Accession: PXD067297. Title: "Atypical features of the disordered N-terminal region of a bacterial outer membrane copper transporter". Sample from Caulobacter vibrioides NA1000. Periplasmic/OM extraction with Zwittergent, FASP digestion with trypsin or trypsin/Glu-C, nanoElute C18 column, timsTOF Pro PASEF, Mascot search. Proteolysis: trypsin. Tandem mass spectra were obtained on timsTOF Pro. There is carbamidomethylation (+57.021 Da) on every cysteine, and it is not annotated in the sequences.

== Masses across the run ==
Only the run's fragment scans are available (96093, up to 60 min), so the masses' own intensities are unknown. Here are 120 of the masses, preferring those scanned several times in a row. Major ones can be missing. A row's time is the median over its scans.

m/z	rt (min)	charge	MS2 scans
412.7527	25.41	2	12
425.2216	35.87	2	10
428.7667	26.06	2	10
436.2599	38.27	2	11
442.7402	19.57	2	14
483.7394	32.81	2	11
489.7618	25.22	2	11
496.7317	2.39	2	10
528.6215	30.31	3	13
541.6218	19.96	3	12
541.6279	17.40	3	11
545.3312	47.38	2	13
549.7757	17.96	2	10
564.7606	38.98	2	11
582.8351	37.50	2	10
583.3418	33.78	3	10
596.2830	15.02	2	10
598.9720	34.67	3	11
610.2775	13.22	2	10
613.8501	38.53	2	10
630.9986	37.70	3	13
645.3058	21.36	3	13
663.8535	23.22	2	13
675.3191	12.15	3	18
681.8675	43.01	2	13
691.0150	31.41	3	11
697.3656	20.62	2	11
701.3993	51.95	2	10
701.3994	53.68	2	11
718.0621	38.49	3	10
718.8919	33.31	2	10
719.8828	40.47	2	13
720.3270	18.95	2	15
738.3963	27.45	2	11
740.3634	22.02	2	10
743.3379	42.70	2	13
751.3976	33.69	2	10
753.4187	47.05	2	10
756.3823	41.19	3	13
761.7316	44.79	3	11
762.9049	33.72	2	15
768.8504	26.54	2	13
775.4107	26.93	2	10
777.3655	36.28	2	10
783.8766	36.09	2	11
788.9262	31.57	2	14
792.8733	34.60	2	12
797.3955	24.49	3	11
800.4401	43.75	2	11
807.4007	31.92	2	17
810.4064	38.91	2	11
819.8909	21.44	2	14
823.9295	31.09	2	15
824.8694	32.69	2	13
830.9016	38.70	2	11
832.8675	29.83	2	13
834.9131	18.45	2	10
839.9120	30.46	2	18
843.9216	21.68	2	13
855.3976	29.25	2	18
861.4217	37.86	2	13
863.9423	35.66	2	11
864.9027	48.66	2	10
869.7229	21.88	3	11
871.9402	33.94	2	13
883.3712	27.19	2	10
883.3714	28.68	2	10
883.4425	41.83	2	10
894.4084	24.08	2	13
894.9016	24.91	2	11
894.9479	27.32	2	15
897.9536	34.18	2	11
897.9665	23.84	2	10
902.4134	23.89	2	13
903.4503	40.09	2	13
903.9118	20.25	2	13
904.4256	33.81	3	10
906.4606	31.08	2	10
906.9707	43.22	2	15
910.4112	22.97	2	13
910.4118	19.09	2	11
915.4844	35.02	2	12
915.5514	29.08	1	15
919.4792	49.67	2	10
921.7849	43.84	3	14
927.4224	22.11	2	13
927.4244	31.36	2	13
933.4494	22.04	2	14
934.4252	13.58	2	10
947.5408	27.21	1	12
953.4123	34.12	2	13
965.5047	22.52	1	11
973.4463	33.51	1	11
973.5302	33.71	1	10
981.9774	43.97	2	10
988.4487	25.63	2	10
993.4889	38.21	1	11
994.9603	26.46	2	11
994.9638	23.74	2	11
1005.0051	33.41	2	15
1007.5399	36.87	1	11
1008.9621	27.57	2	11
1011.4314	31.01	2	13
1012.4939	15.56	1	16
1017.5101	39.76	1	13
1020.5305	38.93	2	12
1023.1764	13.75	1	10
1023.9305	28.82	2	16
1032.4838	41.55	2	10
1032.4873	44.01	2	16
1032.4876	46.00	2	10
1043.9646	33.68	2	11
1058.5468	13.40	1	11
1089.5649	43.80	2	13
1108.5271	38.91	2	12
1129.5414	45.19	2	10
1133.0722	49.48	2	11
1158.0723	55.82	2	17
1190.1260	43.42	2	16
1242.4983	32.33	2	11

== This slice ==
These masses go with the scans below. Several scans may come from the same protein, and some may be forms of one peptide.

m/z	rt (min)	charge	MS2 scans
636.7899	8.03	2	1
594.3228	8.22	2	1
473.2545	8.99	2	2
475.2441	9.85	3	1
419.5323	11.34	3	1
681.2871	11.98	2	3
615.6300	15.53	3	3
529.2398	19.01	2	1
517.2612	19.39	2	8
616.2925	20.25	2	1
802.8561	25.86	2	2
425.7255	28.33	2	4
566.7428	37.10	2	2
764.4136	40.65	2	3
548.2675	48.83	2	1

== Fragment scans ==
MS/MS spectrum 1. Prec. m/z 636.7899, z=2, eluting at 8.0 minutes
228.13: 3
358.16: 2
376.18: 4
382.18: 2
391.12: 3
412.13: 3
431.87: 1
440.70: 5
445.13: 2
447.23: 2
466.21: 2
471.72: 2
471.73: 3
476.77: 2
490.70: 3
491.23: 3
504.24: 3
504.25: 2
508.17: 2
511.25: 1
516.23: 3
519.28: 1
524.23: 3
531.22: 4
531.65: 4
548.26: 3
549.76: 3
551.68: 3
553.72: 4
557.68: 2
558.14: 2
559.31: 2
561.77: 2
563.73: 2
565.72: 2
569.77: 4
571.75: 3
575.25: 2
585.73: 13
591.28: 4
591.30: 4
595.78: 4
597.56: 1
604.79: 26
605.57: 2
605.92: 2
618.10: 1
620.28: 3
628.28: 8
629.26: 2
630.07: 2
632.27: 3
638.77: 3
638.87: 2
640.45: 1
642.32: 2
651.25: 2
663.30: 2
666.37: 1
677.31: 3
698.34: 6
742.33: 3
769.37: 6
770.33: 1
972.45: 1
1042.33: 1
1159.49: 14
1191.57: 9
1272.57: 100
Fragment ions:
- y5, 447.23
- y6 +G, 504.25
- y8 +GH, 698.34
- y9 +A, 769.37
- y12 +NM(ox)E, 1159.49
- b5, 575.25
- b6 +G, 632.27
- y9-H2O²⁺, 376.18
- y10-H2O²⁺, 440.70
- b5-CH4SO, 511.25
- prec-CH4SO²⁺, 604.79
- prec-NH3²⁺, 628.28
- prec, 1272.57
Interpretation: INM(ox)EAGHGGASGR
Certainty: 99%
From: Protease II PtrB (ptrB, A0A0H3C724)

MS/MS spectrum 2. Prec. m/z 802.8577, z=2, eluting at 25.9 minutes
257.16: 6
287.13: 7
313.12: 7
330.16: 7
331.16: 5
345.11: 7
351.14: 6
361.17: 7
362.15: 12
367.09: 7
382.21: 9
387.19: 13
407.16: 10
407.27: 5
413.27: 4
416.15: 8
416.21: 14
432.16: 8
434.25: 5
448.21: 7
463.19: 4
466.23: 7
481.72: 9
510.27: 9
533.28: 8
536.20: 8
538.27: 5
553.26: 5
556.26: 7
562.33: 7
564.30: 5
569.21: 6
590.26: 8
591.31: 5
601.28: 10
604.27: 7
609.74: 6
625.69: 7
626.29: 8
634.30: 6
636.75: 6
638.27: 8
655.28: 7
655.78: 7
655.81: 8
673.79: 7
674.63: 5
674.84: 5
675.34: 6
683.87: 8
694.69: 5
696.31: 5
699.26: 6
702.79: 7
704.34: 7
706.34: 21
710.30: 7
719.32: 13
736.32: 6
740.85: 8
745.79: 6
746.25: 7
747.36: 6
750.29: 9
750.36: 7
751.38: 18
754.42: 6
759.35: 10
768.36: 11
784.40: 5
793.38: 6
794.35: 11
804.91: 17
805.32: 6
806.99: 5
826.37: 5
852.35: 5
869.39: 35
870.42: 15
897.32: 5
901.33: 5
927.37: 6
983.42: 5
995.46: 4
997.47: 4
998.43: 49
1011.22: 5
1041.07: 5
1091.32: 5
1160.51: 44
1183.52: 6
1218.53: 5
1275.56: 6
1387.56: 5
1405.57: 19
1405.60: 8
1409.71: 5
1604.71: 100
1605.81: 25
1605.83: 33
Fragment ions:
- y5, 591.31
- y6 +D, 706.34
- y7 +Y, 869.39
- y8 +E, 998.43
- y10 +GY, 1218.53
- y11 +G, 1275.56
- y11²⁺, 638.27
- y12²⁺ +E, 702.79
- y13²⁺ +L, 759.35
- b3 +SLE, 330.16
- b4 +G, 387.19
- b7 +GYE, 736.32
- y2-NH3, 257.16
- y12-NH3, 1387.56
- prec-NH3²⁺, 794.35
- prec, 1604.71
Interpretation: SLEGGYEYDTDTVR
Certainty: 99%
From: Protease II PtrB (ptrB, A0A0H3C724)

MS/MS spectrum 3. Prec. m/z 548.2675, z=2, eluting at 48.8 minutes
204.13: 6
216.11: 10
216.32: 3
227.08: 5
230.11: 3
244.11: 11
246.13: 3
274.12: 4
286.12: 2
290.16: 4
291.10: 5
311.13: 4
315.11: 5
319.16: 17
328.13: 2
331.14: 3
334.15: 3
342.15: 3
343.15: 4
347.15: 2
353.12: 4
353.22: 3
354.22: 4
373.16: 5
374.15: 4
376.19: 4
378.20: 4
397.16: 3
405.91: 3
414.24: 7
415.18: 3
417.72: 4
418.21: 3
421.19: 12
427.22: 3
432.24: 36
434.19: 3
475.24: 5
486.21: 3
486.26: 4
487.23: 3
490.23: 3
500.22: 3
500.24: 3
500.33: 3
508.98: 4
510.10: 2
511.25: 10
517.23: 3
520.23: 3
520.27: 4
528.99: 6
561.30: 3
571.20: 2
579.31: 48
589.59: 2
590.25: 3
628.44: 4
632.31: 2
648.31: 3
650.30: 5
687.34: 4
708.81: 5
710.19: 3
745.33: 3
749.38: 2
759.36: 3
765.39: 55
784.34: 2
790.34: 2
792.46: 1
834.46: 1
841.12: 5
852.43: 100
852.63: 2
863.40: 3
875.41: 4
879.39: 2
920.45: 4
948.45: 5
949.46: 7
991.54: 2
Fragment ions:
- y2 +GK, 204.13
- y3 +D, 319.16
- y4 +L, 432.24
- y5 +F, 579.31
- y5²⁺, 290.16
- y6 +W, 765.39
- y7 +S, 852.43
- b2 +GW, 244.11
- b3 +S, 331.14
- b4 +W, 517.23
- y4-H2O, 414.24
- y5-H2O, 561.30
- y7-H2O²⁺, 417.72
- y7-NH3²⁺, 418.21
- y8-NH3²⁺, 511.25
- b6-H2O, 759.36
- a2, 216.11
- int. WS-CO, 246.13
- int. WS, 274.12
- int. WF, 334.15
- int. SWF, 421.19
Interpretation: GWSWFLDGK
Certainty: 99%
From: Protease II PtrB (ptrB, A0A0H3C724)

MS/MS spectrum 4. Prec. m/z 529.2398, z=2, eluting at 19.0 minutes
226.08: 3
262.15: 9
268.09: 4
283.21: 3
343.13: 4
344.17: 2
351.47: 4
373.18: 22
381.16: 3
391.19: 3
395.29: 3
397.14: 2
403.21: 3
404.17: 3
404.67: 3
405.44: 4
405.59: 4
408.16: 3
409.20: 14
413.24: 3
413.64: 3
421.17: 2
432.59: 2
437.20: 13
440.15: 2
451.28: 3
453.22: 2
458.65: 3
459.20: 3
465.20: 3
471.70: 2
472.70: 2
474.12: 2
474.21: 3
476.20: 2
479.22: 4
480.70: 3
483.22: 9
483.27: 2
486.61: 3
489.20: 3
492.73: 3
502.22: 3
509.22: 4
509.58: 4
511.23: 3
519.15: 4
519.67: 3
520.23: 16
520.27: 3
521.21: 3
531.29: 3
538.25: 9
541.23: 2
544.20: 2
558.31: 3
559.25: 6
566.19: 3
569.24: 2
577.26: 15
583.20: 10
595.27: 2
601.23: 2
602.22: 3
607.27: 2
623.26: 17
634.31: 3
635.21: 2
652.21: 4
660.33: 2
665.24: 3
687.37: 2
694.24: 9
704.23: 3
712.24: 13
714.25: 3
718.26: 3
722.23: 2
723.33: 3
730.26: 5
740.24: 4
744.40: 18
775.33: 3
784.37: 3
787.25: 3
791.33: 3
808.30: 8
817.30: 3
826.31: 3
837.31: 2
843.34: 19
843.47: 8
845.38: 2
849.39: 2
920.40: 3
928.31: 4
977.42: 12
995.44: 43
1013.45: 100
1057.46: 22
Fragment ions:
- y2 +SR, 262.15
- y3 +E, 391.19
- y4 +E, 520.23
- y5 +G, 577.26
- y6 +E(al), 730.26
- y7 +L, 843.34
- b5, 538.25
- y3-H2O, 373.18
- y4-H2O, 502.22
- y5-H2O, 559.25
- y6-H2O, 712.24
- y7-NH3, 826.31
Interpretation: TLLEGEESR with an aluminium ion in place of three protons (+23.958 Da) (unlocalised)
Certainty: 90%
From: Keratin, type II cytoskeletal 1 (KRT1, P04264, Homo sapiens) (or a close relative), a common contaminant

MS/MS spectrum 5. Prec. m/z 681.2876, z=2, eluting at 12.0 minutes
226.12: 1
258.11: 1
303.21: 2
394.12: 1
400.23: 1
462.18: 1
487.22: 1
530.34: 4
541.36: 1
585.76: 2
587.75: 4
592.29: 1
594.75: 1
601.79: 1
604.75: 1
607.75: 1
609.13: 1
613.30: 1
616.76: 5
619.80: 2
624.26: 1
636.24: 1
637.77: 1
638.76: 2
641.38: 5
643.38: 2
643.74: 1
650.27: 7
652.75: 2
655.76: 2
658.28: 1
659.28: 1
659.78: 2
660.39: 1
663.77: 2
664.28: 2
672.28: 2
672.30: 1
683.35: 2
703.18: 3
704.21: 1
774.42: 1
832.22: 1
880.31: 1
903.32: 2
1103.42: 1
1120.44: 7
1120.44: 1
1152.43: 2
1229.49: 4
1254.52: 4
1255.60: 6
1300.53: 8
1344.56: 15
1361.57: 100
Fragment ions:
- y2 +KR, 303.21
- y4 +IN, 530.34
- y6 +DE, 774.42
- y9²⁺ +KYE(fe), 624.26
- b5, 703.18
- b6 +E, 832.22
- y3-NH3, 400.23
- y5-H2O, 641.38
- y9-H2O, 1229.49
- b2-NH3, 226.12
- prec-H2O²⁺, 672.28
Interpretation: NKYEDEINKR with an iron(III) ion in place of three protons (+52.911 Da); the site is not settled
Certainty: 40%
Runners-up: none of these (60%)
From: Keratin, type II cytoskeletal 1 (KRT1, P04264, Homo sapiens) (or a close relative), a common contaminant, if the peptide is right

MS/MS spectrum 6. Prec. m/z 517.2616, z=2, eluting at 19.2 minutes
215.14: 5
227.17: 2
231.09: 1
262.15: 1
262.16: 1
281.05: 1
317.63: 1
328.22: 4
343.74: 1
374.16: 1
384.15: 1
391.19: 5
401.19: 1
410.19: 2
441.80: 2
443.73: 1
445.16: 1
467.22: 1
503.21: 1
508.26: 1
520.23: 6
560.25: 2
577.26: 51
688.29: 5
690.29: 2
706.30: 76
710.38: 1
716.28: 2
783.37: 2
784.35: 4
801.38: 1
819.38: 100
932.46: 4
Relative to scan 4, the neutral mass is about 23.96 Da lighter. The peaks in common include that scan's y2, y3, y4 and y5. Moved by the same mass: scan 4's y6 to 706.30, y7 to 819.38.
Fragment ions:
- y2 +SR, 262.15
- y3 +E, 391.19
- y4 +E, 520.23
- y5 +G, 577.26
- y6 +E, 706.30
- y7 +L, 819.38
- y7²⁺, 410.19
- y8 +L, 932.46
- b2 +TL, 215.14
- b3 +L, 328.22
- y3-NH3, 374.16
- y4-NH3, 503.21
- y6-H2O, 688.29
- y7-H2O, 801.38
- y7-H2O²⁺, 401.19
- prec-H2O²⁺, 508.26
- int. LL, 227.17
Interpretation: TLLEGEESR
Certainty: 99%
From: Keratin, type II cytoskeletal 1 (KRT1, P04264, Homo sapiens) (or a close relative), a common contaminant

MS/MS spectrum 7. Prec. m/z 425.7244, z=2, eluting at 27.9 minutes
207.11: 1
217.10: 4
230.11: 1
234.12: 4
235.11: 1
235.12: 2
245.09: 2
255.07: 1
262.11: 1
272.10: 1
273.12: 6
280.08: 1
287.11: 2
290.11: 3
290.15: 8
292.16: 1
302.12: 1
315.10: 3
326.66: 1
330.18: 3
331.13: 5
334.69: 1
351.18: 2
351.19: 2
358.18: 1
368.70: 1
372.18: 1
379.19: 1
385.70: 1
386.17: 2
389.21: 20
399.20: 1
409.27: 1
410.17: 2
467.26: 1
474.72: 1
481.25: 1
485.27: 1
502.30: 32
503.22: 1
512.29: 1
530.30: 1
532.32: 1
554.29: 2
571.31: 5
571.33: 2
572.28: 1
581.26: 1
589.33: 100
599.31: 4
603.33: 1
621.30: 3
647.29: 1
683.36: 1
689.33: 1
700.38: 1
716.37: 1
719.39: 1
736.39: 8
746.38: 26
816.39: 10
Fragment ions:
- y2 +DR, 290.15
- y3 +V, 389.21
- y4 +L, 502.30
- y5 +S, 589.33
- y6 +F, 736.39
- y6²⁺, 368.70
- y2-NH3, 273.12
- y3-NH3, 372.18
- y4-NH3, 485.27
- y5-H2O, 571.31
- a2, 234.12
- int. FS-CO, 207.11
- int. FS-H2O, 217.10
- int. FS, 235.11
Interpretation: NFSLVDR
Certainty: 99%
From: Protease II PtrB (ptrB, A0A0H3C724)

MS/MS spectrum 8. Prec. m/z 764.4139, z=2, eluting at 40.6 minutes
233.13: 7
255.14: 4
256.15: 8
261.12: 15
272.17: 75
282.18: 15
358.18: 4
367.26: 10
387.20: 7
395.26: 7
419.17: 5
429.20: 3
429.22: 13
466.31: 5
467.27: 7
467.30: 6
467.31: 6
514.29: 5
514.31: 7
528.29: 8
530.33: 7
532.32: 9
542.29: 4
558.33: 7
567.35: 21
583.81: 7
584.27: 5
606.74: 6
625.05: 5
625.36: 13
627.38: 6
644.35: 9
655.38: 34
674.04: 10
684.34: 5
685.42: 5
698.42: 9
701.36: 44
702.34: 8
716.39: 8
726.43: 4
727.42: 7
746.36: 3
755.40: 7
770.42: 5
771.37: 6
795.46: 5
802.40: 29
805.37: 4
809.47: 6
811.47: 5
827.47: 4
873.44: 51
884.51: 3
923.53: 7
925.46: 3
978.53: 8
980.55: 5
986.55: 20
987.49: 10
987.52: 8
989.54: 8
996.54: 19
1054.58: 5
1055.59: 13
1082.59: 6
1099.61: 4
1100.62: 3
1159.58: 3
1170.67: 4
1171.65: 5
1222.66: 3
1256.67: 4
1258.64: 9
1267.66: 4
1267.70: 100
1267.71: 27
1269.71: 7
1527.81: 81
Fragment ions:
- y2 +PR, 272.17
- y3 +D, 387.20
- y6 +GLS, 644.35
- y7 +G, 701.36
- y8 +T, 802.40
- y9 +A, 873.44
- y11 +IL, 1099.61
- y12 +A, 1170.67
- y13 +P, 1267.70
- b2 +PY, 261.12
- b3 +P, 358.18
- b4 +A, 429.22
- b5 +I, 542.29
- b6 +L, 655.38
- b7 +A, 726.43
- b8 +T, 827.47
- b11 +GGL, 1054.58
- b13 +SD, 1256.67
- y2-NH3, 255.14
- y7-NH3, 684.34
- y11-NH3, 1082.59
- y13-H2O²⁺, 625.36
- b8-H2O, 809.47
- a2, 233.13
- a7, 698.42
- prec-H2O²⁺, 755.40
- prec, 1527.81
- int. PAILAT, 567.35
Interpretation: PYPAILATGGLSDPR
Certainty: 99%
From: Protease II PtrB (ptrB, A0A0H3C724)

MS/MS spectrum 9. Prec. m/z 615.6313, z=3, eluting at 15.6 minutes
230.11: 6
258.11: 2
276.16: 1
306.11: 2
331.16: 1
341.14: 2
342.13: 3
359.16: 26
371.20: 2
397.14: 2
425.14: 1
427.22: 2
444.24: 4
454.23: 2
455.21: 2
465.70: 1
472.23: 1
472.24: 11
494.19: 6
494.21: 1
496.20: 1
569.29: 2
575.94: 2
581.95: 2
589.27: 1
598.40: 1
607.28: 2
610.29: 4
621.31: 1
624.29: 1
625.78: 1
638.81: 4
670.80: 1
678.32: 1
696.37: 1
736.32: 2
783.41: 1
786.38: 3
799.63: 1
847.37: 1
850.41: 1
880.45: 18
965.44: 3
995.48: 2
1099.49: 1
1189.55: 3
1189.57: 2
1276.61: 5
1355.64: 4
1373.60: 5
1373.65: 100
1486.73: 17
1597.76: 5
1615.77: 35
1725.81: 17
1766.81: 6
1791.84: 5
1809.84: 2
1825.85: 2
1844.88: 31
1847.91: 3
Fragment ions:
- y2 +TR, 276.16
- y5 +KYE, 696.37
- y6 +S, 783.41
- y7 +P, 880.45
- y8 +D, 995.48
- y10 +GH, 1189.55
- y11 +S, 1276.61
- y11²⁺, 638.81
- y12 +P, 1373.65
- y13 +I, 1486.73
- y14 +E, 1615.77
- y15³⁺ +Q, 581.95
- b2 +TQ, 230.11
- b3 +E, 359.16
- b4 +I, 472.24
- b5 +P, 569.29
- b8 +SGH, 850.41
- b9 +D, 965.44
- y12-H2O, 1355.64
- y12-H2O²⁺, 678.32
- y14-H2O, 1597.76
- y15-H2O, 1725.81
- b3-H2O, 341.14
- b3-NH3, 342.13
- b4-H2O, 454.23
- b4-NH3, 455.21
- a3, 331.16
- prec, 1844.88
- int. EIPS, 427.22
Interpretation: TQEIPSGHDPSKYETR
Certainty: 99%
From: Protease II PtrB (ptrB, A0A0H3C724)

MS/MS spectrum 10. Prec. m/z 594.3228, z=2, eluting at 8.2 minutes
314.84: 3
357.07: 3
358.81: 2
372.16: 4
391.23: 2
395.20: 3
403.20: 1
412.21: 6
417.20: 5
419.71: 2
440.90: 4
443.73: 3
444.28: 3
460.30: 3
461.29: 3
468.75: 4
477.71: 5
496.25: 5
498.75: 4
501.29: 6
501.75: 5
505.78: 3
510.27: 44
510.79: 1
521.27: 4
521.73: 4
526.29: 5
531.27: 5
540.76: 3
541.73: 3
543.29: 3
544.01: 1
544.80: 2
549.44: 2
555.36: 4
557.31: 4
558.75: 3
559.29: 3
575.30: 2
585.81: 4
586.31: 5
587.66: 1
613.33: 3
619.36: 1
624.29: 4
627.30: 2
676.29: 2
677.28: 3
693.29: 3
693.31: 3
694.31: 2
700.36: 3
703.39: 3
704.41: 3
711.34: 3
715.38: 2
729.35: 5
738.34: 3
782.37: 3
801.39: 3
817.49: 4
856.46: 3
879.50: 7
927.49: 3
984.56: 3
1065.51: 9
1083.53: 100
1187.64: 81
Fragment ions:
- y4, 460.30
- y5 +D, 575.30
- y8²⁺ +ALK, 444.28
- y9²⁺ +N, 501.29
- b4, 372.16
- b6 +LK, 613.33
- b9 +DAK, 927.49
- b10²⁺ +N, 521.27
- y5-H2O, 557.31
- y9-NH3, 984.56
- b7-NH3, 711.34
- b8-NH3, 782.37
- prec-NH3²⁺, 585.81
- prec, 1187.64
Interpretation: GENALKDAKNK
Certainty: 90%
From: Keratin, type II cytoskeletal 1 (KRT1, P04264, Homo sapiens) (or a close relative), a common contaminant

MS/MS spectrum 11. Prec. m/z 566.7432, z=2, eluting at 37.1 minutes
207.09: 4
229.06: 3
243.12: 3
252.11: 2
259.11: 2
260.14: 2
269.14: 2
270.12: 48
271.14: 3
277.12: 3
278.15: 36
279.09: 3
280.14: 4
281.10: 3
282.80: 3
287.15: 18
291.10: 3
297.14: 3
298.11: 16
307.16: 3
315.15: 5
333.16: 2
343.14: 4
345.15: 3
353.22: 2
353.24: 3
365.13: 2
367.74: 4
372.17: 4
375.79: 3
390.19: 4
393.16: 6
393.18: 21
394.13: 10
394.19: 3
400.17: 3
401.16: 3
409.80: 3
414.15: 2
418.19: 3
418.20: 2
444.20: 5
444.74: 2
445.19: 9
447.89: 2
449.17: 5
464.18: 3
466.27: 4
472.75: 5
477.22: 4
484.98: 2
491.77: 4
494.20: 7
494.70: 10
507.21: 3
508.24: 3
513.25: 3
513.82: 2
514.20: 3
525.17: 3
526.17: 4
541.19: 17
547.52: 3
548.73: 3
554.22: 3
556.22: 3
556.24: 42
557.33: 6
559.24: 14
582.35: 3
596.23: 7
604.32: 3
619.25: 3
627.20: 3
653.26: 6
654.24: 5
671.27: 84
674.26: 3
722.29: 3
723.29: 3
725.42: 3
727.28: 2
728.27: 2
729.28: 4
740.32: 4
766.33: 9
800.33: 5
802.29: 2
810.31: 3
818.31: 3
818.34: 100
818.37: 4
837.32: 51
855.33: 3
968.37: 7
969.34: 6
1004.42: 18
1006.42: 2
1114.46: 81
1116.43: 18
Fragment ions:
- y2 +MK, 278.15
- y3 +D, 393.18
- y4 +Y, 556.24
- y5 +D, 671.27
- y6 +F, 818.34
- y7 +W, 1004.42
- b2 +QW, 315.15
- b5 +FDY, 740.32
- b6 +D, 855.33
- y2-H2O, 260.14
- y5-H2O, 653.26
- y5-NH3, 654.24
- y6-H2O, 800.33
- y6-NH3²⁺, 401.16
- y7-NH3²⁺, 494.20
- b2-H2O, 297.14
- b2-NH3, 298.11
- b3-H2O, 444.20
- b3-NH3, 445.19
- b4-H2O, 559.24
- b5-H2O, 722.29
- b5-NH3, 723.29
- b6-H2O, 837.32
- b7-H2O, 968.37
- b7-NH3, 969.34
- a2, 287.15
- int. DYD, 394.13
- int. DYDM, 525.17
- int. FDYD, 541.19
Interpretation: QWFDYDMK
Certainty: 99%
From: Protease II PtrB (ptrB, A0A0H3C724)

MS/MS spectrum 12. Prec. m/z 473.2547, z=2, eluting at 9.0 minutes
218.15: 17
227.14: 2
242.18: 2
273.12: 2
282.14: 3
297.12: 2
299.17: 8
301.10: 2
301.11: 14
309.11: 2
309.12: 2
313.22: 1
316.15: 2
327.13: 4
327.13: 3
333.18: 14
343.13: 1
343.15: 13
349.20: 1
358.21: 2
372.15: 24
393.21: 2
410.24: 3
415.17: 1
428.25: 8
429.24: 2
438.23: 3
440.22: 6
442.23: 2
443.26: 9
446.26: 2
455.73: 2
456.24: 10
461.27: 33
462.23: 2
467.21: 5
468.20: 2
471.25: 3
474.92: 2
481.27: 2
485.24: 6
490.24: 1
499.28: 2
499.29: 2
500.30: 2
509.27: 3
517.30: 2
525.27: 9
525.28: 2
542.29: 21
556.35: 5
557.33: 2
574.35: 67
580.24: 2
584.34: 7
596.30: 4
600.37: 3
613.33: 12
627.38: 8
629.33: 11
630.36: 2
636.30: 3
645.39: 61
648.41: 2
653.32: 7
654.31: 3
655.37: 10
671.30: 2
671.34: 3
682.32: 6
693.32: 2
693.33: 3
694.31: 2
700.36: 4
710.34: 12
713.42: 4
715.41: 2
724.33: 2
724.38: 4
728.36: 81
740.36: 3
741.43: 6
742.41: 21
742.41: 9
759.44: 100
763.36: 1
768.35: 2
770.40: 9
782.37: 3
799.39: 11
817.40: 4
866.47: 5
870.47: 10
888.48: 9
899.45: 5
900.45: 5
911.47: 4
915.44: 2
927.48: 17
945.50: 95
Relative to scan 10, the neutral mass is about 242.14 Da lighter. The peaks in common include that scan's b4 and b6. Moved by the same mass: scan 10's y5 to 333.18 (y3 here).
Fragment ions:
- y2 +AK, 218.15
- y3 +D, 333.18
- y4 +K, 461.27
- y5 +L, 574.35
- y6 +A, 645.39
- y7 +N, 759.44
- y8 +E, 888.48
- b3 +GEN, 301.11
- b4 +A, 372.15
- b5 +L, 485.24
- b6 +K, 613.33
- b7 +D, 728.36
- b8 +A, 799.39
- y3-NH3, 316.15
- y4-H2O, 443.26
- y5-H2O, 556.35
- y5-NH3, 557.33
- y6-H2O, 627.38
- y7-H2O, 741.43
- y7-NH3, 742.41
- y8-H2O, 870.47
- b6-NH3, 596.30
- b7-H2O, 710.34
- b8-NH3, 782.37
- a3, 273.12
- a7, 700.36
- prec, 945.50
- int. LK, 242.18
- int. ALK, 313.22
- int. ALKD, 428.25
Interpretation: GENALKDAK
Certainty: 99%
From: Keratin, type II cytoskeletal 1 (KRT1, P04264, Homo sapiens) (or a close relative), a common contaminant

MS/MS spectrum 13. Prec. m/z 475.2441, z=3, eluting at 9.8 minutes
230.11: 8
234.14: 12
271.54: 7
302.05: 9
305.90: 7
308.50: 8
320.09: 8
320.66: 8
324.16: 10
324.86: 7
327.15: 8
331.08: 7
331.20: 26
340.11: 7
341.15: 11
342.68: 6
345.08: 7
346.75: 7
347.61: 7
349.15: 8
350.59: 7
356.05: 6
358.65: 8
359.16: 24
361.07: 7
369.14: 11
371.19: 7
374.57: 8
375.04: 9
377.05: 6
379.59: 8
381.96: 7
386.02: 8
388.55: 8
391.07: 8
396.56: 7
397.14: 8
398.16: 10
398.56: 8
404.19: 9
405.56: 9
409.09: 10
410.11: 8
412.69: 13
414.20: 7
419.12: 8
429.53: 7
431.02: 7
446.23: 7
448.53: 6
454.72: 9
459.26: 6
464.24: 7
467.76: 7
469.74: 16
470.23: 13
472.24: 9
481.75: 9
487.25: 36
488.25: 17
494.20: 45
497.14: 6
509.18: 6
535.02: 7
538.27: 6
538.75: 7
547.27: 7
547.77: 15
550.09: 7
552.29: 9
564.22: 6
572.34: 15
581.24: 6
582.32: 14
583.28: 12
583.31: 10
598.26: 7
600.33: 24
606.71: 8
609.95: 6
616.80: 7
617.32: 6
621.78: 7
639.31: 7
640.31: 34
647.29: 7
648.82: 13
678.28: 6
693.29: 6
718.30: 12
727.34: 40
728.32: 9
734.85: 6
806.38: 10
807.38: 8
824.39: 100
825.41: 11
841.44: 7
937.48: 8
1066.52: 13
Fragment ions:
- y2 +SK, 234.14
- y3 +P, 331.20
- y4 +D, 446.23
- y5 +H, 583.28
- y6 +G, 640.31
- y6²⁺, 320.66
- y7 +S, 727.34
- y8 +P, 824.39
- y8²⁺, 412.69
- y9 +I, 937.48
- y10 +E, 1066.52
- b4, 487.25
- b5 +I, 600.33
- b8 +PSG, 841.44
- b10²⁺ +HD, 547.27
- b12²⁺ +PS, 639.31
- y8-H2O, 806.38
- y8-NH3, 807.38
- b4-NH3, 470.23
- b5-H2O, 582.32
- b5-NH3, 583.31
- b10-H2O²⁺, 538.27
- b10-NH3²⁺, 538.75
- a4, 459.26
- a5, 572.34
- int. TQE-H2O, 341.15
- int. TQE, 359.16
- int. QEI, 371.19
- int. TQEI, 472.24
- int. PSGHD, 494.20
Interpretation: KTQEIPSGHDPSK
Certainty: 99%
From: Protease II PtrB (ptrB, A0A0H3C724)

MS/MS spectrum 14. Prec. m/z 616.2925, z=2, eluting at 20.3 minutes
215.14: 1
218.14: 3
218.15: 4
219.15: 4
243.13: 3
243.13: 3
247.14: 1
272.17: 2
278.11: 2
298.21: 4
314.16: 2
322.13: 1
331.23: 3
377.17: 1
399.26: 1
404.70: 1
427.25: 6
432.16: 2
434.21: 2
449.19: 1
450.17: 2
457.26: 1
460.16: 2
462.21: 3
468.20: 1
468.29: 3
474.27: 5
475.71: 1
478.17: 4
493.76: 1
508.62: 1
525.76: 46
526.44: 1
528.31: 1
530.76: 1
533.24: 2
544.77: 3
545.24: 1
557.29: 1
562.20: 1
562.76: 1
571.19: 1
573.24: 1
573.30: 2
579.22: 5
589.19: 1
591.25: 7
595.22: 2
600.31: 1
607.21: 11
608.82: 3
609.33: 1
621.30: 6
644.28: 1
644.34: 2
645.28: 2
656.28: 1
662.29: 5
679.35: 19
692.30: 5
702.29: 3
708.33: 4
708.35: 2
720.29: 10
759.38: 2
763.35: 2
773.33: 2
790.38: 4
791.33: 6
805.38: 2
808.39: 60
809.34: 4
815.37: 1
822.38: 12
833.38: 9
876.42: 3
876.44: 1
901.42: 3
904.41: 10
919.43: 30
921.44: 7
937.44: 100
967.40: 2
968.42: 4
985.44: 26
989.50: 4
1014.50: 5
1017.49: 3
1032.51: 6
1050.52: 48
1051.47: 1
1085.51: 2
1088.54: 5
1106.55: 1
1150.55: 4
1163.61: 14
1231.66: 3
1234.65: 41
Fragment ions:
- y2 +PR, 272.17
- y4 +TT, 474.27
- y5 +M(ox), 621.30
- y6 +S, 708.33
- y7 +N, 822.38
- y8 +Y, 985.44
- y6-CH4SO, 644.34
- y8-CH4SO, 921.44
- y8-NH3, 968.42
- a2, 219.15
Interpretation: FVYNSM(ox)TTPR
Certainty: 90%
From: Protease II PtrB (ptrB, A0A0H3C724)

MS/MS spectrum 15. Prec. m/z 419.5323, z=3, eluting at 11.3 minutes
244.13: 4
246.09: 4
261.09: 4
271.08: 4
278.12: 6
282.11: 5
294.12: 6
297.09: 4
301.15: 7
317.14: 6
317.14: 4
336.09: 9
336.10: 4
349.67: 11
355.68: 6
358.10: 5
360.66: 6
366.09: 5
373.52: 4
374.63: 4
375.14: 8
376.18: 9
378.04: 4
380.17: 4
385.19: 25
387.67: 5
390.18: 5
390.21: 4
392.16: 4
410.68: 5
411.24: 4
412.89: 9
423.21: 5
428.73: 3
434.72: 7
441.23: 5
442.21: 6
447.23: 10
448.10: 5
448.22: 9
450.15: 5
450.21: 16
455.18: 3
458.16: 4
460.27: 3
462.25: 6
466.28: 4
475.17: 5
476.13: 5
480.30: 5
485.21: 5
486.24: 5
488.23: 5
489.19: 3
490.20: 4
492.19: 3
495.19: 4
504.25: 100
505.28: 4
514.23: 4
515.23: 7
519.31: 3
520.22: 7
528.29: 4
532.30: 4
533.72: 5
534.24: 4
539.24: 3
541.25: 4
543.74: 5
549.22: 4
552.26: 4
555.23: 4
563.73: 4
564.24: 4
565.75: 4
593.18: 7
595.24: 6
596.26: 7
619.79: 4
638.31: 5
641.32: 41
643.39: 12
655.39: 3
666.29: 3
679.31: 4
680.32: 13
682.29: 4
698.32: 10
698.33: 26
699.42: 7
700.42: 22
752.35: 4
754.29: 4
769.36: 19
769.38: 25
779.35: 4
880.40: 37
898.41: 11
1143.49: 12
Relative to scan 1, this peptide measures about 15.99 Da lighter. The peaks in common include scan 1's y5, y6, y8 and y9. Shifted by that mass: that scan's y12 to 1143.49.
Fragment ions:
- y4, 390.21
- y5 +G, 447.23
- y6 +G, 504.25
- y7 +H, 641.32
- y8 +G, 698.33
- y8²⁺, 349.67
- y9 +A, 769.38
- y9²⁺, 385.19
- y10 +E, 898.41
- y11²⁺ +M, 515.23
- y12 +N, 1143.49
- y6-H2O, 486.24
- y8-H2O, 680.32
- y9-NH3, 752.35
- y9-H2O²⁺, 376.18
- y10-H2O, 880.40
- y12-NH3²⁺, 563.73
- b5-H2O, 541.25
- int. NM, 246.09
- int. ME, 261.09
- int. NME, 375.14
Interpretation: INMEAGHGGASGR
Certainty: 99%
From: Protease II PtrB (ptrB, A0A0H3C724)

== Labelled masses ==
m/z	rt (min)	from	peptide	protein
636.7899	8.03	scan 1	INM(ox)EAGHGGASGR	ptrB
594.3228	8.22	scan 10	GENALKDAKNK	KRT1 of Homo sapiens (or a close relative), a contaminant
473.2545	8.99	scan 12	GENALKDAK	KRT1 of Homo sapiens (or a close relative), a contaminant
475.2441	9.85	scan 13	KTQEIPSGHDPSK	ptrB
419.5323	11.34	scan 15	INMEAGHGGASGR	ptrB
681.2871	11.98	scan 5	NKYEDEINKR + an iron(III) ion in place of three protons (+52.911 Da) (site open) (only a guess)	KRT1 of Homo sapiens (or a close relative), a contaminant, if the peptide is right
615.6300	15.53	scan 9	TQEIPSGHDPSKYETR	ptrB
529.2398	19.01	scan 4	TLLEGEESR, carrying an aluminium ion in place of three protons (+23.958 Da) at an undetermined site	KRT1 of Homo sapiens (or a close relative), a contaminant
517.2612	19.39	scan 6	TLLEGEESR	KRT1 of Homo sapiens (or a close relative), a contaminant
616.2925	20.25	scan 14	FVYNSM(ox)TTPR	ptrB
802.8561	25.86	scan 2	SLEGGYEYDTDTVR	ptrB
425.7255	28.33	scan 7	NFSLVDR	ptrB
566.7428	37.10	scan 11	QWFDYDMK	ptrB
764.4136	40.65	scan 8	PYPAILATGGLSDPR	ptrB
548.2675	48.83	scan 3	GWSWFLDGK	ptrB

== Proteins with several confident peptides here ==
- Scans 1, 2, 3, 7, 8, 9, 11, 13, 14 and 15: 9 peptides of Protease II PtrB (ptrB, A0A0H3C724). These scans cover residues 408-439, 447-463, 513-519, 535-543, 652-666 and 693-705 of its 730 residues.
- Scans 4, 6, 10 and 12: 3 peptides of Keratin, type II cytoskeletal 1 (KRT1, P04264, Homo sapiens), a common contaminant. These scans cover residues 433-443 and 484-492 of its 644 residues. Scan 5 may belong here too.